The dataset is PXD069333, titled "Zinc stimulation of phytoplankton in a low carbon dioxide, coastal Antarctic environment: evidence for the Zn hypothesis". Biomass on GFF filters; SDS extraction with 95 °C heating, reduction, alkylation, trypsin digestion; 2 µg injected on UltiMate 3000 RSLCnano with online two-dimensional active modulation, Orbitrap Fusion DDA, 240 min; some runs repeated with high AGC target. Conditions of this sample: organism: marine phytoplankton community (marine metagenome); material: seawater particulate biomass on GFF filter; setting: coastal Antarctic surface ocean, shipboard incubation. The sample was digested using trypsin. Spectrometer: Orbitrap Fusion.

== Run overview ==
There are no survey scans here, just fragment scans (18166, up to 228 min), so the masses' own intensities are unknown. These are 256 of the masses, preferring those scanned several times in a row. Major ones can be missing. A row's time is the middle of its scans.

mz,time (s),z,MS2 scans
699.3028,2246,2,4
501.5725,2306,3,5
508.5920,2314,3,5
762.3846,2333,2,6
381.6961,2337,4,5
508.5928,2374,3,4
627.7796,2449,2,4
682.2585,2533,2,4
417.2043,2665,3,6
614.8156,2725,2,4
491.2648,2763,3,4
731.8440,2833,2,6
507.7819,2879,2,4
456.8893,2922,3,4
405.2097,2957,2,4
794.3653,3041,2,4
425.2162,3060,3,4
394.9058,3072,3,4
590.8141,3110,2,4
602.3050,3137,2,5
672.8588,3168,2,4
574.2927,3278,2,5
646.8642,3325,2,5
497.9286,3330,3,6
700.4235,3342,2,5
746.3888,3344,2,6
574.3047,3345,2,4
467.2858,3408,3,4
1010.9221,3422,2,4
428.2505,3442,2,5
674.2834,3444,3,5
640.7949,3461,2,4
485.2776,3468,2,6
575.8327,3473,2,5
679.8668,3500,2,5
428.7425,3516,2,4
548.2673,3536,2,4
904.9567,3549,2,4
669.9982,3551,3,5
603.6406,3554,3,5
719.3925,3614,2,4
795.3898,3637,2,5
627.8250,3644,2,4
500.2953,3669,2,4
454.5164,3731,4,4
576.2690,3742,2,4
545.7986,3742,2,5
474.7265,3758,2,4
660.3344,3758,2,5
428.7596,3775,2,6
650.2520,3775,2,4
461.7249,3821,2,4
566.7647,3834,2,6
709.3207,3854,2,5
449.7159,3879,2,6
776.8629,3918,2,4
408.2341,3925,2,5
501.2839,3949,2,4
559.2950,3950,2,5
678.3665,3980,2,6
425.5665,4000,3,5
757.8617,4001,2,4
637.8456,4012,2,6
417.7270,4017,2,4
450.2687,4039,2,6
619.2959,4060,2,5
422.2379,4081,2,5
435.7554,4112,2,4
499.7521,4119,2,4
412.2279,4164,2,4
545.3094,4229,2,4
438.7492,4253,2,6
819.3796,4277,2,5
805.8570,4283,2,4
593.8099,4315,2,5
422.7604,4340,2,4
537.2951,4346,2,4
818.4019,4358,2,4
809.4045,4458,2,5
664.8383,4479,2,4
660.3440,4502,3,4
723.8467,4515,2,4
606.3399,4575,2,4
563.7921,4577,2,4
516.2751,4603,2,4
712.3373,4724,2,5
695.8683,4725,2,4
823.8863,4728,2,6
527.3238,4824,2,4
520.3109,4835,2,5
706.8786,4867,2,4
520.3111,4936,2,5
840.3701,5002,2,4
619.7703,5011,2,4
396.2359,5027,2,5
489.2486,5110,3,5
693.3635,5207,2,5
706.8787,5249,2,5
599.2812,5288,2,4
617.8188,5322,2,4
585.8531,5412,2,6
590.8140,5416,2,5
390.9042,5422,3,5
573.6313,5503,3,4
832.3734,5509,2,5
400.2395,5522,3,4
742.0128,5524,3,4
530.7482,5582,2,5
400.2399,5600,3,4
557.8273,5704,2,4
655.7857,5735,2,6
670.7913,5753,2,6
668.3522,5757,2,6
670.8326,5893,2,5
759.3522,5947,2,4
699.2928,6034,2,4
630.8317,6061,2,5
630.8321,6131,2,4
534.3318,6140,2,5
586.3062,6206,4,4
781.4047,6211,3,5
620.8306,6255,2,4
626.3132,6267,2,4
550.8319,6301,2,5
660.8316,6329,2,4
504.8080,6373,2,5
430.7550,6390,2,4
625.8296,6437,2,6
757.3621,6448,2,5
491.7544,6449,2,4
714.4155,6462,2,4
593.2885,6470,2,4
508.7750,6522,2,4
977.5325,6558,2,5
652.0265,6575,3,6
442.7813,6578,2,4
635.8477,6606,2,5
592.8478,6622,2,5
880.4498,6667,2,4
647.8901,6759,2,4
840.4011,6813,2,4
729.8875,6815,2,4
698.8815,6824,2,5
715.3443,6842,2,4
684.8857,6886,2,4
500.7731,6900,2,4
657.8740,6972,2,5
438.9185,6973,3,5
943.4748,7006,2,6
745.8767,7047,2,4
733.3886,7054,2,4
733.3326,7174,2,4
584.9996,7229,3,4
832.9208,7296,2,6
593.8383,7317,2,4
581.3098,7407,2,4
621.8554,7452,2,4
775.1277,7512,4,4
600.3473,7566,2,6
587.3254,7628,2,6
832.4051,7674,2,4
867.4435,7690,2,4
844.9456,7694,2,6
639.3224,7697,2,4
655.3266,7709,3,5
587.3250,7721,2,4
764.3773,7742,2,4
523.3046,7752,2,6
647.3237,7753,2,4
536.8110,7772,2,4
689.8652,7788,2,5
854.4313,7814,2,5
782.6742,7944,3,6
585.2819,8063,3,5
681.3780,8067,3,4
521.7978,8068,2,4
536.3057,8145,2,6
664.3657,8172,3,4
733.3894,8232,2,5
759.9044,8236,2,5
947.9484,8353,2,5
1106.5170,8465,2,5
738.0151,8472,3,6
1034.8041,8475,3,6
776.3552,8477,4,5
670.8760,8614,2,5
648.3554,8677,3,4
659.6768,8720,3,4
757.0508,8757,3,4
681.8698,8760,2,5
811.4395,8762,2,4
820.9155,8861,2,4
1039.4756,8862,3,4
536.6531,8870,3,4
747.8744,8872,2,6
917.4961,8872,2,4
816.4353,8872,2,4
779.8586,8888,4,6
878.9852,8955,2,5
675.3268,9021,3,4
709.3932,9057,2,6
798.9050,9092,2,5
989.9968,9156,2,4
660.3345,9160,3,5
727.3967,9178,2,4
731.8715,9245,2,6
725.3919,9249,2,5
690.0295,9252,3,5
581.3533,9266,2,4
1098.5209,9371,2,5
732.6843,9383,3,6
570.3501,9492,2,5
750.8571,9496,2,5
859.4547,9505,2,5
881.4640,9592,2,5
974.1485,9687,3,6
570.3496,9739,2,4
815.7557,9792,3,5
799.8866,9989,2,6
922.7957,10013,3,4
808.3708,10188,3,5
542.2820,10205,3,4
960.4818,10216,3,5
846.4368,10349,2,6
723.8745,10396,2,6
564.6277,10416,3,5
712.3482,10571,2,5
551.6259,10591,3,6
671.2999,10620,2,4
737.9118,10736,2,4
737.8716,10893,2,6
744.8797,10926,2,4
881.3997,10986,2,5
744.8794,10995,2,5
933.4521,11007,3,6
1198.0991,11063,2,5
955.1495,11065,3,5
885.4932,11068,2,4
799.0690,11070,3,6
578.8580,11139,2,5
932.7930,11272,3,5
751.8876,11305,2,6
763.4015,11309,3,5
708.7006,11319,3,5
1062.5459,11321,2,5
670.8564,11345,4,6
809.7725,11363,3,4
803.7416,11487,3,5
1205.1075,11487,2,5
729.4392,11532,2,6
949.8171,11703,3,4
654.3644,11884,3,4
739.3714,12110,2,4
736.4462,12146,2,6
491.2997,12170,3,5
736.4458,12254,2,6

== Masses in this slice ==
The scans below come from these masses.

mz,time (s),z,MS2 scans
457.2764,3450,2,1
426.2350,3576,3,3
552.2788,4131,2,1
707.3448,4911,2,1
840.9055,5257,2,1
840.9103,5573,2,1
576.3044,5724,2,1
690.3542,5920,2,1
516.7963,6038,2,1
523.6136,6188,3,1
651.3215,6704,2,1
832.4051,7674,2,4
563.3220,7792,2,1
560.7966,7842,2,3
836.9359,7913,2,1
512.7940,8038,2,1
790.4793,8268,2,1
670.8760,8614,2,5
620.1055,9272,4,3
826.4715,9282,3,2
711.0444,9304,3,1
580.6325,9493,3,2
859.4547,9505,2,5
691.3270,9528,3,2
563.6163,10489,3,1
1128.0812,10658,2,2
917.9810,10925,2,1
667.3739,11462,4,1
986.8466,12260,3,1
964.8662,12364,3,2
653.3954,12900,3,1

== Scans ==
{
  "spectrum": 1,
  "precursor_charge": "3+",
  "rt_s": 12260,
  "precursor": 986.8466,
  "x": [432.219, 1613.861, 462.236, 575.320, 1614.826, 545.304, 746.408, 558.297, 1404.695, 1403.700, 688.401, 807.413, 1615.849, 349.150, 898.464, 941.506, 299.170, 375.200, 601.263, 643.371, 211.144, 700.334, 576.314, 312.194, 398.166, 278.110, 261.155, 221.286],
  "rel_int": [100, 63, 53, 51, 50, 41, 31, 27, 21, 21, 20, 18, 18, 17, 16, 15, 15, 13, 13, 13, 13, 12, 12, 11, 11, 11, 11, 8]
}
Best hit: IYNALIIGSGDEVPITC[Carbamidomethyl]EVQQLLGNNK (prob. 0.90)
Assignments:
y4	432.219
y14	1613.861
b4	462.236
b5	575.320
y5	545.304
b5-NH3	558.297
y12 M+1	1404.695
y12	1403.700
b6	688.401
y14^2	807.413
int. YNA	349.150
int. NAL	299.170
y3	375.200
int. PITC[Carbamidomethyl]E	601.263
int. PI	211.144
int. PITC[Carbamidomethyl]EV	700.334
int. PIT	312.194
y2	261.155

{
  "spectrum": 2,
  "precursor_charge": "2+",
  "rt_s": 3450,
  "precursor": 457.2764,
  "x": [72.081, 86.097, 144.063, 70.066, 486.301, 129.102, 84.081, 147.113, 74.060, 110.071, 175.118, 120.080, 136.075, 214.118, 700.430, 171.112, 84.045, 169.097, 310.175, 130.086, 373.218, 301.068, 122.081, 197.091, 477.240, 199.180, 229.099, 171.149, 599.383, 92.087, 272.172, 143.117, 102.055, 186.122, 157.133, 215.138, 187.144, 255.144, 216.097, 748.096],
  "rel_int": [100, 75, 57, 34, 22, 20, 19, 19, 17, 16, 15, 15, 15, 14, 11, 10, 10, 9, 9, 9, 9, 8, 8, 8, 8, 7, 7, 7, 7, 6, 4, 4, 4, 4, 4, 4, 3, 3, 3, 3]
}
Best hit: VNTLITPR (prob. 0.99)
Assignments:
V immonium	72.081
L/I immonium	86.097
P immonium	70.066
y4	486.301
T immonium	74.060
y1	175.118
b2	214.118
y6	700.430
y3	373.218
b2-NH3	197.091
y5	599.383
y2	272.172
a2	186.122
int. TL	215.138
int. TL-CO	187.144
y2-NH3	255.144
int. NT	216.097

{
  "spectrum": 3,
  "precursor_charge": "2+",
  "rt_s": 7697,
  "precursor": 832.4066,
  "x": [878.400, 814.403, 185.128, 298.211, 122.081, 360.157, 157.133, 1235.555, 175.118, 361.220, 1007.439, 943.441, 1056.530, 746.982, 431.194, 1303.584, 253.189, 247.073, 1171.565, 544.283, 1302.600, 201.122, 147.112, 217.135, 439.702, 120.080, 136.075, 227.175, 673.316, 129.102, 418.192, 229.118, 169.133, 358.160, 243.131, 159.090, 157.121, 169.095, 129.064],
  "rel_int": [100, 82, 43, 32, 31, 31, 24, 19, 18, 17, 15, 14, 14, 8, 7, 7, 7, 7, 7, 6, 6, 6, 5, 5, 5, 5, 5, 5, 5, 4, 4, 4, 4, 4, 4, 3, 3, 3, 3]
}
Best hit: AILMDLEPGTM[Oxidation]DSVR (prob. 0.98)
Assignments:
y8	878.400
y8-CH4SO	814.403
b2	185.128
b3	298.211
int. LMD	360.157
a2	157.133
y11	1235.555
y1	175.118
y3	361.220
y9	1007.439
y9-CH4SO	943.441
y10-CH4SO	1056.530
y8-NH3^2	431.194
b12	1303.584
int. MD	247.073
b5	544.283
y12-CH4SO	1302.600
int. DL-CO	201.122
y8^2	439.702
int. IL	227.175
int. DL	229.118
int. DLE	358.160
int. LE	243.131

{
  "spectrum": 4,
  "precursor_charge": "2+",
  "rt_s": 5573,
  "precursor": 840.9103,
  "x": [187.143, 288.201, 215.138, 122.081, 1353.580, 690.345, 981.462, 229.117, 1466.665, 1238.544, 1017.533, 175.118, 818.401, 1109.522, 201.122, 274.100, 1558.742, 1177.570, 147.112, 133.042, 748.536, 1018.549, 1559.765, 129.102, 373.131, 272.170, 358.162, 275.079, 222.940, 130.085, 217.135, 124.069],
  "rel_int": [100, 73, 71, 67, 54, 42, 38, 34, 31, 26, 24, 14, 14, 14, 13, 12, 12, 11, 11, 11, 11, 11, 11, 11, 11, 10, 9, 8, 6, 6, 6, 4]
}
Best hit: TIIDEQYQTEGDLR (prob. 0.99)
Assignments:
a2	187.143
y2	288.201
b2	215.138
y11	1353.580
y6	690.345
y8	981.462
int. ID	229.117
y12	1466.665
y10	1238.544
y1	175.118
y7	818.401
y9	1109.522
int. ID-CO	201.122
int. IDE	358.162

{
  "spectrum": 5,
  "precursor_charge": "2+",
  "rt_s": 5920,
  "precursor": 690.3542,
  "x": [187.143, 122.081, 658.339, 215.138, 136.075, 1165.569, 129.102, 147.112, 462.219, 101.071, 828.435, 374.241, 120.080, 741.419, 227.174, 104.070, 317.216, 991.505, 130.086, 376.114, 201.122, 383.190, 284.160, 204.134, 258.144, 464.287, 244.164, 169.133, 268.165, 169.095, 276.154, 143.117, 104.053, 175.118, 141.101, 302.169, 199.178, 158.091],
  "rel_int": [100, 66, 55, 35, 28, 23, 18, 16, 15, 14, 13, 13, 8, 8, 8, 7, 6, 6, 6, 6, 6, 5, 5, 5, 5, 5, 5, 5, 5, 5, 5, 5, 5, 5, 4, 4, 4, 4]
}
Best hit: TLSSYGLPVADEK (prob. 0.99)
Assignments:
a2	187.143
y6	658.339
b2	215.138
Y immonium	136.075
y11	1165.569
y1-H2O	129.102
y1	147.112
y4	462.219
y8	828.435
y9	991.505
y1-NH3	130.086
int. LS	201.122
int. PVAD	383.190
b3-H2O	284.160
y2-H2O	258.144
int. GLP	268.165
y2	276.154
b3	302.169

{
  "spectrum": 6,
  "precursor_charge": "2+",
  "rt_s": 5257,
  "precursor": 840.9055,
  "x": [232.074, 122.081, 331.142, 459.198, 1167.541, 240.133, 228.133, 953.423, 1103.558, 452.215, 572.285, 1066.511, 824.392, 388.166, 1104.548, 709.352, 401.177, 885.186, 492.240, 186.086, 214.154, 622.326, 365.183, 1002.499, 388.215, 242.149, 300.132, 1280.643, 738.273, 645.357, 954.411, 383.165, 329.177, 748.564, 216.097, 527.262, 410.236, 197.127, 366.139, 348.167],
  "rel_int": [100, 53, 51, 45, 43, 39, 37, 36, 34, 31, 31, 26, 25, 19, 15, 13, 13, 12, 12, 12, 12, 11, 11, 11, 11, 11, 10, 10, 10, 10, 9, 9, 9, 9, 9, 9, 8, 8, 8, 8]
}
Best hit: ANNTLTIEDSGIGM[Oxidation]TK (prob. 0.99)
Assignments:
y11	1167.541
int. GIG	228.133
y9	953.423
y11-CH4SO	1103.558
y4	452.215
y10	1066.511
y8	824.392
y7	709.352
b4	401.177
b2	186.086
y6	622.326
b3	300.132
y12	1280.643
y7-CH4SO	645.357
b4-H2O	383.165

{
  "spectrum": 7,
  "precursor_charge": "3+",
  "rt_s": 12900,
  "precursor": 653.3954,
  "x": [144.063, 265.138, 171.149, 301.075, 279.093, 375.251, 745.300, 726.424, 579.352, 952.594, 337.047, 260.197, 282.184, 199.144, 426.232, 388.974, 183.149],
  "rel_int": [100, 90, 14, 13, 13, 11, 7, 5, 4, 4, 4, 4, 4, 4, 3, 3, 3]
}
Best hit: VVTAPTLNPLIIFGYVLK (prob. 0.90)
Assignments:
a2	171.149
y6	726.424
y5	579.352
y8	952.594
y2	260.197
b3-H2O	282.184
b2	199.144

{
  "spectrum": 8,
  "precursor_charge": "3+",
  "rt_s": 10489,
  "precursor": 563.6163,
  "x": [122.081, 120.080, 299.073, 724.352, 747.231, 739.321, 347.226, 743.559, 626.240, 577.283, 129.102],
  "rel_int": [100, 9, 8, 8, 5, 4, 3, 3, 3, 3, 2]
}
Best hit: DNGMHALIIFDDLSK (prob. 0.90)
Assignments:
F immonium	120.080
y6	724.352
b7	739.321
y3	347.226
b6	626.240
y5	577.283
y1-H2O	129.102

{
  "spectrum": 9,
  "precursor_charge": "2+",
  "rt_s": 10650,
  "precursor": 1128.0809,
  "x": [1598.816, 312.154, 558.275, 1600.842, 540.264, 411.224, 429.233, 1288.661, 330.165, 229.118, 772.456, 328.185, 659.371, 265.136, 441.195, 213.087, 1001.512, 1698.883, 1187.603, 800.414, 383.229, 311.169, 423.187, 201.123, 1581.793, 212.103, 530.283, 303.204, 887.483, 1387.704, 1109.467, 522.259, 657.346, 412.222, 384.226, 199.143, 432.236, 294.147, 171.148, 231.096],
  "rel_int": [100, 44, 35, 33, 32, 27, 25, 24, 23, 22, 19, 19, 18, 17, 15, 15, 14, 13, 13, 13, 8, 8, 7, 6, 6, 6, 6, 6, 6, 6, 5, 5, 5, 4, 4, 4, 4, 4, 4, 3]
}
Best hit: ETVVEVPNVTWNDIGGLEGVK (prob. 0.99)
Assignments:
y15	1598.816
b3-H2O	312.154
b5	558.275
b5-H2O	540.264
b4-H2O	411.224
b4	429.233
y12	1288.661
b3	330.165
int. VE	229.118
y8	772.456
int. VVE	328.185
y7	659.371
b2-H2O	213.087
y11	1187.603
int. VPN	311.169
int. TV	201.123
y15-NH3	1581.793
int. PN	212.103
a5	530.283
y3	303.204
y9	887.483
y13	1387.704
b6	657.346
int. VV	199.143
int. VV-CO	171.148
b2	231.096

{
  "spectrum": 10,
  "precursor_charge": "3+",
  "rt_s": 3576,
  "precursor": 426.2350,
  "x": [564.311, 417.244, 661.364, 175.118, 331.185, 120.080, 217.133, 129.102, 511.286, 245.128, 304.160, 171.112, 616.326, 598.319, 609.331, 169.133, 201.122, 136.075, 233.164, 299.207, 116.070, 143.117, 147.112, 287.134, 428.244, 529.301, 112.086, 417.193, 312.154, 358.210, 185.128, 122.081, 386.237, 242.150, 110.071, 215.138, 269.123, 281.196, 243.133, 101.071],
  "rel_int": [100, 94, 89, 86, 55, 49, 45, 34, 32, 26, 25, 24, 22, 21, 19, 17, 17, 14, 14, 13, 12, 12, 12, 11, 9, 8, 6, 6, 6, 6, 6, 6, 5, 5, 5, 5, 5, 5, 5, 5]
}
Best hit: KAVETSPFIER (prob. 0.99)
Assignments:
y4	564.311
y3	417.244
y5	661.364
y1	175.118
y5^2	331.185
F immonium	120.080
int. PF-CO	217.133
b5-H2O	511.286
int. PF	245.128
y2	304.160
int. AV	171.112
b6	616.326
b6-H2O	598.319
b3	299.207
int. AV-CO	143.117
y2-NH3	287.134
b4	428.244
b5	529.301
R-NH3 immonium	112.086
int. PFI	358.210
int. IE-CO	215.138
b3-H2O	281.196
int. IE	243.133

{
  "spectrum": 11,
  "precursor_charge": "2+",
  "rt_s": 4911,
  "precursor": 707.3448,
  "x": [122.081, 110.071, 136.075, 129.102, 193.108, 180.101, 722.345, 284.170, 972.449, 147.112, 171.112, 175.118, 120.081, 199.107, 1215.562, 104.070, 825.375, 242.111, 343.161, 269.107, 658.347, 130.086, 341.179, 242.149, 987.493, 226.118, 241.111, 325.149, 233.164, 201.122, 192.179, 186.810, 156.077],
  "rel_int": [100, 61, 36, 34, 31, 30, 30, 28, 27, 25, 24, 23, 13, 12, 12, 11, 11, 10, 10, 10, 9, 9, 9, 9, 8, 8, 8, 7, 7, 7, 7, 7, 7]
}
Best hit: TPGSVFSGAYYHK (prob. 0.99)
Assignments:
H immonium	110.071
Y immonium	136.075
y1-H2O	129.102
y2	284.170
y8	972.449
y1	147.112
a2	171.112
F immonium	120.081
b2	199.107
y11	1215.562
y7	825.375
int. PGS	242.111
b4	343.161
y1-NH3	130.086
int. PGSV	341.179
b4-H2O	325.149

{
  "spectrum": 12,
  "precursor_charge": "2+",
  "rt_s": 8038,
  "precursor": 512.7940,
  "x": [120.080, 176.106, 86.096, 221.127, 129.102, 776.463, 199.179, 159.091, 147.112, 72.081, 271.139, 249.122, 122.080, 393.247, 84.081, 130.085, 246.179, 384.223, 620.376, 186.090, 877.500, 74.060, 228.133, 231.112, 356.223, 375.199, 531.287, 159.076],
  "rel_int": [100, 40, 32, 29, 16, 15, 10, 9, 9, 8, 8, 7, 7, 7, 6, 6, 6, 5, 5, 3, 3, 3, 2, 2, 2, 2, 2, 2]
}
Best hit: FTGVNLFVK (prob. 0.99)
Assignments:
F immonium	120.080
L/I immonium	86.096
a2	221.127
y1-H2O	129.102
y7	776.463
y1	147.112
V immonium	72.081
int. GVN	271.139
b2	249.122
y3	393.247
K-NH3 immonium	84.081
y1-NH3	130.085
y2	246.179
int. GVNL	384.223
y5	620.376
y8	877.500
T immonium	74.060
int. NL	228.133
b2-H2O	231.112
int. NLF	375.199
int. TG	159.076

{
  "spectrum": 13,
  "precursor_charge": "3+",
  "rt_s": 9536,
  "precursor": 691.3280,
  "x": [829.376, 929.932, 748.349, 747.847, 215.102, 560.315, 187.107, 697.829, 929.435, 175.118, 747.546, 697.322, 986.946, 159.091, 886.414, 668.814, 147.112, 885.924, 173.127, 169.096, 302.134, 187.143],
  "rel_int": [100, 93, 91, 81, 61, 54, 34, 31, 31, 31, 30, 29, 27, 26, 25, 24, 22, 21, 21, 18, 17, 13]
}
Best hit: VDSLYTGPLDDQWANSIR + a sodium ion in place of a proton (+21.982 Da) (site open) (prob. 0.90)
Assignments:
y14^2	829.376
y13^2 M+1	748.349
y13^2	747.847
b2	215.102
y5	560.315
a2	187.107
y12^2 M+1	697.829
y16^2	929.435
y1	175.118
y12^2	697.322
y17^2	986.946
W immonium	159.091
y11^2	668.814
y15^2	885.924
b3	302.134

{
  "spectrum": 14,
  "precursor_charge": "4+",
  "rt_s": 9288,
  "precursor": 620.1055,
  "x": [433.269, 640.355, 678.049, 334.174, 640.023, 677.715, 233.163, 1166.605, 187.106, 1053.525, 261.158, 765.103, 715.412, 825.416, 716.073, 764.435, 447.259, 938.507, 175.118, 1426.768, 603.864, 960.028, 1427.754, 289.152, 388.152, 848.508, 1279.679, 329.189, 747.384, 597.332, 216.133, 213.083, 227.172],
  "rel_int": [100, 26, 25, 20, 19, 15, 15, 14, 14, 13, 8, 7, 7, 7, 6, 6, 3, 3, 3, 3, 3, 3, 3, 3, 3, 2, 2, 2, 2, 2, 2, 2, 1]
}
Best hit: SVFIIGATNRPDIIDPAVLRPGR (prob. 0.90)
Assignments:
y8^2	433.269
y18^3 M+1	640.355
y19^3 M+1	678.049
b3	334.174
y18^3	640.023
y19^3	677.715
int. FI-CO	233.163
b2	187.106
int. FI	261.158
y20^3	715.412
y21^3	764.435
b4	447.259
y1	175.118
y11^2	603.864
y8-NH3	848.508
y3	329.189
y16^3	597.332
int. PD	213.083
int. II	227.172

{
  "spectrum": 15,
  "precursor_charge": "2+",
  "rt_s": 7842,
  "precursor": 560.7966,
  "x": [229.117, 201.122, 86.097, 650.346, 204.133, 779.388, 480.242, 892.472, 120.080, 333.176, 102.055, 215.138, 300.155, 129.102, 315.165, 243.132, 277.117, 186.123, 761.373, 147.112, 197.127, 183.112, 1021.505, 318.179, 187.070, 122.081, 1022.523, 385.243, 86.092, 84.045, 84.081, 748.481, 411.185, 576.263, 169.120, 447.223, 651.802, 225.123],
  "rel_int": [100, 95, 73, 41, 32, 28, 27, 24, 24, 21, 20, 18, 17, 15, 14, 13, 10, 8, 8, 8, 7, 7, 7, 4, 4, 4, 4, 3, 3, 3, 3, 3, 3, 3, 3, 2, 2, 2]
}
Best hit: VEIEGLFEGK (prob. 0.99)
Assignments:
b2	229.117
a2	201.122
L/I immonium	86.097
y6	650.346
y2	204.133
y7	779.388
y4	480.242
y8	892.472
F immonium	120.080
y3	333.176
E immonium	102.055
int. EI-CO	215.138
int. IEG	300.155
y1-H2O	129.102
y3-H2O	315.165
int. EI	243.132
int. FE	277.117
y2-H2O	186.123
y7-H2O	761.373
y1	147.112
y9	1021.505
int. GLF	318.179
int. EG	187.070
E-H2O immonium	84.045
K-NH3 immonium	84.081
int. EGLF	447.223
int. EI-H2O	225.123

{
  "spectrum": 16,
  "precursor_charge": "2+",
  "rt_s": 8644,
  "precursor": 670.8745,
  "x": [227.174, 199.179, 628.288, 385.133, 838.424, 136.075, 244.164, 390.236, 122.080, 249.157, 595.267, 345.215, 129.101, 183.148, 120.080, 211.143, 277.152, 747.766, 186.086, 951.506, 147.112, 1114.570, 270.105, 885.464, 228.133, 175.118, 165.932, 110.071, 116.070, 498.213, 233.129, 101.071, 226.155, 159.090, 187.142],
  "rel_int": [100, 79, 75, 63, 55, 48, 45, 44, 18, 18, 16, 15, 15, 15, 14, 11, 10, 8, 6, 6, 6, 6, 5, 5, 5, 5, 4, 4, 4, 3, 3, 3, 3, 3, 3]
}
Best hit: IIYLPLPGDDPK (prob. 0.99)
Assignments:
b2	227.174
a2	199.179
y6	628.288
int. PGDD	385.133
y8	838.424
Y immonium	136.075
y2	244.164
b3	390.236
int. IY-CO	249.157
int. PLPGDD	595.267
y1-H2O	129.101
int. LP-CO	183.148
int. LP	211.143
int. IY	277.152
y9	951.506
y1	147.112
y10	1114.570
int. PGD	270.105
y2-H2O	226.155

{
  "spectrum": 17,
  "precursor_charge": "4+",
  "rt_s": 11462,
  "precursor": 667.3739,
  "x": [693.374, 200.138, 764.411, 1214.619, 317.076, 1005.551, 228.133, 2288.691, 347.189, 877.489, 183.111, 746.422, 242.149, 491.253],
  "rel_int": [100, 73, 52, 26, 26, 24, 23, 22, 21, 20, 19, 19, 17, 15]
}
Best hit: NIPGVELANVNSLNLLQLAPGGHLGR (prob. 0.60)
Assignments:
y7	693.374
a2	200.138
y8	764.411
y10	1005.551
b2	228.133
y7^2	347.189
y9	877.489
int. LQ	242.149

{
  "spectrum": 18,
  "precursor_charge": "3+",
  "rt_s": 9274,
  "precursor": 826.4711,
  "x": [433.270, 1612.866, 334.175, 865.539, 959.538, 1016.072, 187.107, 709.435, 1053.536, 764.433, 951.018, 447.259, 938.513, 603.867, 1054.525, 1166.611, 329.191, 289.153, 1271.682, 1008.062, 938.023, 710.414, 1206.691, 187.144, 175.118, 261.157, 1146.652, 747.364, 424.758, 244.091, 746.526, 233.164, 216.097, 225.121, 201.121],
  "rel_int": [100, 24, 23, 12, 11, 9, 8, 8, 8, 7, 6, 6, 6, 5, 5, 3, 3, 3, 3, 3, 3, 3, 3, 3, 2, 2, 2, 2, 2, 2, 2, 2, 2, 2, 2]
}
The same neutral mass as scan 14, in a different charge state and at about the same time. Shared peaks include scan 14's b2, b3, b4, y1, y3, y8^2, y11^2 and y21^3.
Best hit: SVFIIGATNRPDIIDPAVLRPGR (prob. 0.90)
Assignments:
y8^2	433.270
b15	1612.866
b3	334.175
y8	865.539
y18^2	959.538
y19^2	1016.072
b2	187.107
y21^3	764.433
y18-NH3^2	951.018
b4	447.259
y11^2	603.867
y3	329.191
b12	1271.682
y1	175.118
int. FI	261.157
y8-NH3^2	424.758
int. FI-CO	233.164
int. TN	216.097

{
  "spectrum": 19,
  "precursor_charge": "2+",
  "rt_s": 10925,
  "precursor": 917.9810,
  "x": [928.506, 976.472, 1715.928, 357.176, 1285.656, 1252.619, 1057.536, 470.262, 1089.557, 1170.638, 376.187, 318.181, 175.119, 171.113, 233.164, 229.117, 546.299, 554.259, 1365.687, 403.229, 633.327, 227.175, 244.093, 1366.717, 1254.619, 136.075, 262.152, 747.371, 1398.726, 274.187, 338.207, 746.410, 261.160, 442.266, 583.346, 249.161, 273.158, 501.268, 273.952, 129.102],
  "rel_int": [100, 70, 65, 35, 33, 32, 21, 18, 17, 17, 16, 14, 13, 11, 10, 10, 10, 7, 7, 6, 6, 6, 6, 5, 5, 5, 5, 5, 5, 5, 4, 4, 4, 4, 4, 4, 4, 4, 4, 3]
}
Best hit: LDQLIYIPLPDYESR (prob. 0.99)
Assignments:
y8	976.472
b3	357.176
y10	1252.619
b4	470.262
y9	1089.557
y1	175.119
b2	229.117
y4	554.259
y11	1365.687
Y immonium	136.075
y2	262.152
b6	746.410
a4	442.266
b5	583.346

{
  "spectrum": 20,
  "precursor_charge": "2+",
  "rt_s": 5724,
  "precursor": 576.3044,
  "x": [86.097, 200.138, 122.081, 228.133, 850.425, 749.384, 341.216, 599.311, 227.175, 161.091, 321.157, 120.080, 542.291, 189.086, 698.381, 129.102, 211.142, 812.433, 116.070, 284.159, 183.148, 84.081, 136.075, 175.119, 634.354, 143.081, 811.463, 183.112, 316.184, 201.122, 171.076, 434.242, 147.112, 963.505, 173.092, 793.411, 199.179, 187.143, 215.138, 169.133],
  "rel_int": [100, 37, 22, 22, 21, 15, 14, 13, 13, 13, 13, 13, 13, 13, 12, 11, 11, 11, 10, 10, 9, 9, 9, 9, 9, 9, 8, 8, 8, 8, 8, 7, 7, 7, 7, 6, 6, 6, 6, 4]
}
Best hit: STLTDSLIC[Propionamide]K (prob. 0.90)
Assignments:
L/I immonium	86.097
y7	850.425
y6	749.384
int. LI	227.175
a2	161.091
y2	321.157
b2	189.086
y1-H2O	129.102
b3-H2O	284.159
K-NH3 immonium	84.081
y5	634.354
int. SL-H2O	183.112
int. TLT	316.184
int. SL	201.122
b2-H2O	171.076
y3	434.242
y1	147.112
y8	963.505
int. LI-CO	199.179
int. TL-CO	187.143
int. TL	215.138

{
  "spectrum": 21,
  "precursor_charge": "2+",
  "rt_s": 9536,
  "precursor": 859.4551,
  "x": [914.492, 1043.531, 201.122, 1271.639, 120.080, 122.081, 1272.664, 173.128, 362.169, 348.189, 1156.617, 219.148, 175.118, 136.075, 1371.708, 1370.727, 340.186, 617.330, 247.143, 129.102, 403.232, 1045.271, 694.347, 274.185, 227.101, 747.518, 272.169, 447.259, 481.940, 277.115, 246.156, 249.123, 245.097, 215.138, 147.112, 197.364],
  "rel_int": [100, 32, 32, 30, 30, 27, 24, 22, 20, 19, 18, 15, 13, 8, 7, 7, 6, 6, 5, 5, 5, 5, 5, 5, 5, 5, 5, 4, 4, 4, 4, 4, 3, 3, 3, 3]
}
Best hit: TVFVDLEPTVVDEVR (prob. 0.99)
Assignments:
y8	914.492
y9	1043.531
b2	201.122
y11	1271.639
F immonium	120.080
a2	173.128
int. FVD	362.169
b3	348.189
y10	1156.617
int. VF-CO	219.148
y1	175.118
y12	1370.727
int. LEP	340.186
y5	617.330
int. VF	247.143
y3	403.232
y2	274.185
int. EP	227.101
b4	447.259

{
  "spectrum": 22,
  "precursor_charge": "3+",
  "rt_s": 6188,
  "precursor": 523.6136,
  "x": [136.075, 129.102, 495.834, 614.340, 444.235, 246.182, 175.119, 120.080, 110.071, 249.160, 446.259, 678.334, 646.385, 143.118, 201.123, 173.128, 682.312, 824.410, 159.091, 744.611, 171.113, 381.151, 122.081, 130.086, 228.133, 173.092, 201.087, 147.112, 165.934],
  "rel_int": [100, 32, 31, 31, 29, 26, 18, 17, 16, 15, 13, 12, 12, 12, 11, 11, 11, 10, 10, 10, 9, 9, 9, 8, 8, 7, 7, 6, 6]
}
Best hit: no confident match

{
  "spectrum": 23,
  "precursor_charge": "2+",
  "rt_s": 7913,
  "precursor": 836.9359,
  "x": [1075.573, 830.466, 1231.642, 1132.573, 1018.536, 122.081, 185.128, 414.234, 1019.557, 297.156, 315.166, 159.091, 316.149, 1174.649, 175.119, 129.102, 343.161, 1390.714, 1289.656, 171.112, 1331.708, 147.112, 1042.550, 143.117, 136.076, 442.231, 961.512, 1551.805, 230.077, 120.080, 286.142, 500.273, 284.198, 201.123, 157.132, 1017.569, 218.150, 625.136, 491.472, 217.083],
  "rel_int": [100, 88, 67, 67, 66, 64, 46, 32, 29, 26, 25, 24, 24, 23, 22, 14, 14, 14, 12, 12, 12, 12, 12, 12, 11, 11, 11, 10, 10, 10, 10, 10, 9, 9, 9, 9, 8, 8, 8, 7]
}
Best hit: GDGLVVNGMPVSLSATR (prob. 0.99)
Assignments:
y8	830.466
y12	1231.642
y11	1132.573
y10	1018.536
a5	414.234
a4	315.166
y1	175.119
b4	343.161
b5	442.231
y9	961.512
b3	230.077
int. DGL	286.142
Likely co-fragmented peptide: LAVTDVGPYQEGLLAK (2+), giving y1 147.112, b2 185.128, y2 218.150, b3 284.198, b5 500.273, y10 1075.573, y11 1174.649, y13 1390.714

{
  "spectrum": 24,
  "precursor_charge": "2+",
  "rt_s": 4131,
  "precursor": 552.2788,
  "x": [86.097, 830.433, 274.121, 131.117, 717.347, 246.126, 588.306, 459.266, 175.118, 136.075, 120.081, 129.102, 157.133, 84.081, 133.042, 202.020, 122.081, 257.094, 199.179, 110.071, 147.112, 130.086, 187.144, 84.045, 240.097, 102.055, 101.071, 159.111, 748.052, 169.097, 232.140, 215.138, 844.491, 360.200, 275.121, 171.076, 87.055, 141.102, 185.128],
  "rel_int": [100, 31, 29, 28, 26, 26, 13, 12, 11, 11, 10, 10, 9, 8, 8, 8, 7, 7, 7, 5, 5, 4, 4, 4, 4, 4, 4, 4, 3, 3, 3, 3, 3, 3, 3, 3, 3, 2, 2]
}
Best hit: LC[Carbamidomethyl]IEEVQGR (prob. 0.99)
Assignments:
L/I immonium	86.097
y7	830.433
b2	274.121
y6	717.347
a2	246.126
y5	588.306
y4	459.266
y1	175.118
C(cam) immonium	133.042
E-H2O immonium	84.045
E immonium	102.055
Q immonium	101.071
y2	232.140
y3	360.200

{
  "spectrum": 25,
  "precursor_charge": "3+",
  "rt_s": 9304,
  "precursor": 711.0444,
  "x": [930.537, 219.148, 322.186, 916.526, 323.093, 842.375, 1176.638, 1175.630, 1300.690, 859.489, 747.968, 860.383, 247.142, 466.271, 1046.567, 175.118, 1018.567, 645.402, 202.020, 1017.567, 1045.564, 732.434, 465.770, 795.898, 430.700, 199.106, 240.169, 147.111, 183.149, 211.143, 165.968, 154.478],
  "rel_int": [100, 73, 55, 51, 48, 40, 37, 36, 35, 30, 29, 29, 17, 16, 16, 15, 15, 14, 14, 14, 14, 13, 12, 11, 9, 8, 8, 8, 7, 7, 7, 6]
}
Best hit: ATHTAGGYTIIDPTSPIFLR (prob. 0.90)
Assignments:
y8	930.537
b9-H2O	842.375
b9	860.383
y9 M+1	1046.567
y1	175.118
y5	645.402
y9	1045.564
y6	732.434
y8^2	465.770
b9^2	430.700

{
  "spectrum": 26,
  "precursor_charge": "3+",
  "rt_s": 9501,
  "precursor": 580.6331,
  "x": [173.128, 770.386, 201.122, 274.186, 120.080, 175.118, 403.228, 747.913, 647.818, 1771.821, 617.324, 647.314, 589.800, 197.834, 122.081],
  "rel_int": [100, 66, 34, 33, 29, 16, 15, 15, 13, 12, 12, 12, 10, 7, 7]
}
Compared with scan 21, the neutral mass is about 21.98 Da heavier. Recurring here: that scan's b2, y1, y2, y3 and y5.
Best hit: TVFVDLEPTVVDEVR, carrying a sodium ion in place of a proton (+21.982 Da) at an undetermined site (prob. 0.90)
Assignments:
a2	173.128
y13^2	770.386
b2	201.122
y2	274.186
F immonium	120.080
y1	175.118
y3	403.228
y11^2 M+1	647.818
y5	617.324
y11^2	647.314
y10^2	589.800

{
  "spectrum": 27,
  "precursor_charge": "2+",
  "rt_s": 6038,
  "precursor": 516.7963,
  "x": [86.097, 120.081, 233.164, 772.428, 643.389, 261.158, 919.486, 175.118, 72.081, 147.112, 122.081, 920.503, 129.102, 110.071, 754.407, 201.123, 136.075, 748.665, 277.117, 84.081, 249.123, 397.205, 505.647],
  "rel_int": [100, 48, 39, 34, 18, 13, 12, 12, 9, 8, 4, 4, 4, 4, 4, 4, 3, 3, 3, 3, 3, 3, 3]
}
Best hit: IFP[Oxidation]IRENK (prob. 0.40)
Assignments:
L/I immonium	86.097
F immonium	120.081
a2	233.164
b6	772.428
b5	643.389
b2	261.158
y7	919.486
y1	147.112
y1-H2O	129.102
y6-H2O	754.407
K-NH3 immonium	84.081

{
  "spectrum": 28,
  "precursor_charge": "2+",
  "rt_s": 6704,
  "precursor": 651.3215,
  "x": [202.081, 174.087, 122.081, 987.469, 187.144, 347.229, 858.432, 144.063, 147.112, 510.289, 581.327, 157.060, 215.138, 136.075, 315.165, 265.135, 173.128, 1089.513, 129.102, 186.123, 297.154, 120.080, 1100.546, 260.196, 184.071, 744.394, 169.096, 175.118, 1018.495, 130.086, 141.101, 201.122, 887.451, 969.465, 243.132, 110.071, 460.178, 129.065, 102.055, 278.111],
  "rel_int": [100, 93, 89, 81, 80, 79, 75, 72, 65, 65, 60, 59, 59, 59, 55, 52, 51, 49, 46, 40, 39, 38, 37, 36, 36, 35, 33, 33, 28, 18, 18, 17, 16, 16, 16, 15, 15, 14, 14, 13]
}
Best hit: NSLENYAYSLK (prob. 0.99)
Assignments:
b2	202.081
a2	174.087
y8	987.469
y3	347.229
y7	858.432
y1	147.112
y4	510.289
y5	581.327
int. LE-CO	215.138
Y immonium	136.075
b3	315.165
int. SL-CO	173.128
y1-H2O	129.102
b3-H2O	297.154
y9	1100.546
y2	260.196
b2-H2O	184.071
y6	744.394
y1-NH3	130.086
int. SL	201.122
y8-H2O	969.465
int. LE	243.132
E immonium	102.055
int. NY	278.111

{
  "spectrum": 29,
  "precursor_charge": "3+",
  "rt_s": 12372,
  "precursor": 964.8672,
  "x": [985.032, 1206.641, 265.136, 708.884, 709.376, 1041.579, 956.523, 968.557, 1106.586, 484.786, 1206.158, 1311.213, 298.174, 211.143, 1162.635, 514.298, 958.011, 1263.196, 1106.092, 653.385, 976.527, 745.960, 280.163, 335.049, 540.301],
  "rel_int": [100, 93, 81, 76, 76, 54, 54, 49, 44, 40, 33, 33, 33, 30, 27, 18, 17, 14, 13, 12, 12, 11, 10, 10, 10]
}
Best hit: TGLPLSLELGPGILDGIYDGIQRPLER (prob. 0.90)
Assignments:
y18^2	985.032
y12^2	708.884
y19^2	1041.579
y17^2	956.523
y8	968.557
y8^2	484.786
y22^2	1206.158
y24^2	1311.213
int. PLS	298.174
int. LP	211.143
y21^2	1162.635
y4	514.298
y20^2	1106.092
int. PLSLEL	653.385
y18-NH3^2	976.527
int. PLS-H2O	280.163
int. PLSLE	540.301

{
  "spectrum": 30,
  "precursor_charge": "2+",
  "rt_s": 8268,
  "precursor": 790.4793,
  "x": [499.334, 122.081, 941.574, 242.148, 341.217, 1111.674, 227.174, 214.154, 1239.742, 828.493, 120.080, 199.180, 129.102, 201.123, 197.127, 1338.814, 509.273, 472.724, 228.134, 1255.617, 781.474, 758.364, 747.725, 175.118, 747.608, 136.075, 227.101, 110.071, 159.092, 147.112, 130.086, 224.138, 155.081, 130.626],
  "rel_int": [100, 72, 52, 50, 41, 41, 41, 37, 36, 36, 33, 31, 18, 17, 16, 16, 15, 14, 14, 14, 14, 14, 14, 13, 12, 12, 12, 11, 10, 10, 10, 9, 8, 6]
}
Best hit: QLVQGLLTIDPVKR (prob. 0.99)
Assignments:
y4	499.334
y8	941.574
b2	242.148
b3	341.217
y10	1111.674
int. LL	227.174
a2	214.154
y11	1239.742
y7	828.493
int. LL-CO	199.180
int. PV	197.127
y12	1338.814
b5-NH3	509.273
int. VQ	228.134
prec-H2O^2	781.474
y1	175.118
b2-H2O	224.138

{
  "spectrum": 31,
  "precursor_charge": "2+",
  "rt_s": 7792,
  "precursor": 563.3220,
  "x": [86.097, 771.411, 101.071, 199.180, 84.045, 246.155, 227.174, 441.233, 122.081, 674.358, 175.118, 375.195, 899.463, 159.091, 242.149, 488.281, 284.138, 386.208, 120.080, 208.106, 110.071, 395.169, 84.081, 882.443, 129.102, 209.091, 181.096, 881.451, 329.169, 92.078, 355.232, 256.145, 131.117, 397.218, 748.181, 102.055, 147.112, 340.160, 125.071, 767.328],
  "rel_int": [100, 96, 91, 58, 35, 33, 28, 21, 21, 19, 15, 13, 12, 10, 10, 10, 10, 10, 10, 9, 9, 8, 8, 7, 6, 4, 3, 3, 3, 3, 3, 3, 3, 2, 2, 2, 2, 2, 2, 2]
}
Best hit: LLQPWLEAR (prob. 0.99)
Assignments:
L/I immonium	86.097
y6	771.411
Q immonium	101.071
a2	199.180
E-H2O immonium	84.045
y2	246.155
b2	227.174
y7-H2O^2	441.233
y5	674.358
y1	175.118
y3	375.195
y7	899.463
W immonium	159.091
int. LQ	242.149
y4	488.281
int. PW	284.138
y6^2	386.208
y7-NH3	882.443
y7-H2O	881.451
y5-NH3^2	329.169
b3	355.232
int. PW-CO	256.145
int. PWL	397.218
E immonium	102.055

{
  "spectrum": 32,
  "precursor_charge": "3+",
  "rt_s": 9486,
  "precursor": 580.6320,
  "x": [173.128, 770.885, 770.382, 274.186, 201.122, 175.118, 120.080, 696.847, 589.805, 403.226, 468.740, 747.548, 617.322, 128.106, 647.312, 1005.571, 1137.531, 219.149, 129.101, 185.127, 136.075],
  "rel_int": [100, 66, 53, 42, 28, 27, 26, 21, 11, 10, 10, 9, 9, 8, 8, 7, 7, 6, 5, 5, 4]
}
The same precursor as scan 26 and at about the same time. A modification may sit on another residue here, which would move the fragments between the two sites. Recurring here: scan 26's b2, y1, y2, y3, y10^2, y11^2 and y13^2.
Best hit: TVFVDLEPTVVDEVR, carrying a sodium ion in place of a proton (+21.982 Da) at an undetermined site (prob. 0.90)
Assignments:
a2	173.128
y13^2 M+1	770.885
y13^2	770.382
y2	274.186
b2	201.122
y1	175.118
F immonium	120.080
y12^2	696.847
y10^2	589.805
y3	403.226
y8^2	468.740
y11^2	647.312

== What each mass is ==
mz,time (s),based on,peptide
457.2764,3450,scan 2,VNTLITPR
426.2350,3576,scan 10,KAVETSPFIER
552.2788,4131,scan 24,LC[Carbamidomethyl]IEEVQGR
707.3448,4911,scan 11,TPGSVFSGAYYHK
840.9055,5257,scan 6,ANNTLTIEDSGIGM[Oxidation]TK
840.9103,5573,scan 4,TIIDEQYQTEGDLR
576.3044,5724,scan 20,STLTDSLIC[Propionamide]K
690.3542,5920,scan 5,TLSSYGLPVADEK
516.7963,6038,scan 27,IFP[Oxidation]IRENK (only a guess)
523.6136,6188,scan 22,not assigned
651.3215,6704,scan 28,NSLENYAYSLK
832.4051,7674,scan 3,AILMDLEPGTM[Oxidation]DSVR
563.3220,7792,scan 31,LLQPWLEAR
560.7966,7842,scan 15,VEIEGLFEGK
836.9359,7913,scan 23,GDGLVVNGMPVSLSATR
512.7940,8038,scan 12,FTGVNLFVK
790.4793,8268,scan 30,QLVQGLLTIDPVKR
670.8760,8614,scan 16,IIYLPLPGDDPK
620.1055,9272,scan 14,SVFIIGATNRPDIIDPAVLRPGR
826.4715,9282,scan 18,SVFIIGATNRPDIIDPAVLRPGR
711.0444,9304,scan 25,ATHTAGGYTIIDPTSPIFLR
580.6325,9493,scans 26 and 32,"TVFVDLEPTVVDEVR plus a sodium ion in place of a proton (+21.982 Da), site not determined"
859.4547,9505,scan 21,TVFVDLEPTVVDEVR
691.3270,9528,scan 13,VDSLYTGPLDDQWANSIR with a sodium ion in place of a proton (+21.982 Da) (unlocalised)
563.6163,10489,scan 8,DNGMHALIIFDDLSK
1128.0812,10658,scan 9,ETVVEVPNVTWNDIGGLEGVK
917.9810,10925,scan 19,LDQLIYIPLPDYESR
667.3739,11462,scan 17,NIPGVELANVNSLNLLQLAPGGHLGR (uncertain)
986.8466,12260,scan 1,IYNALIIGSGDEVPITC[Carbamidomethyl]EVQQLLGNNK
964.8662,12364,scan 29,TGLPLSLELGPGILDGIYDGIQRPLER
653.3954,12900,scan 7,VVTAPTLNPLIIFGYVLK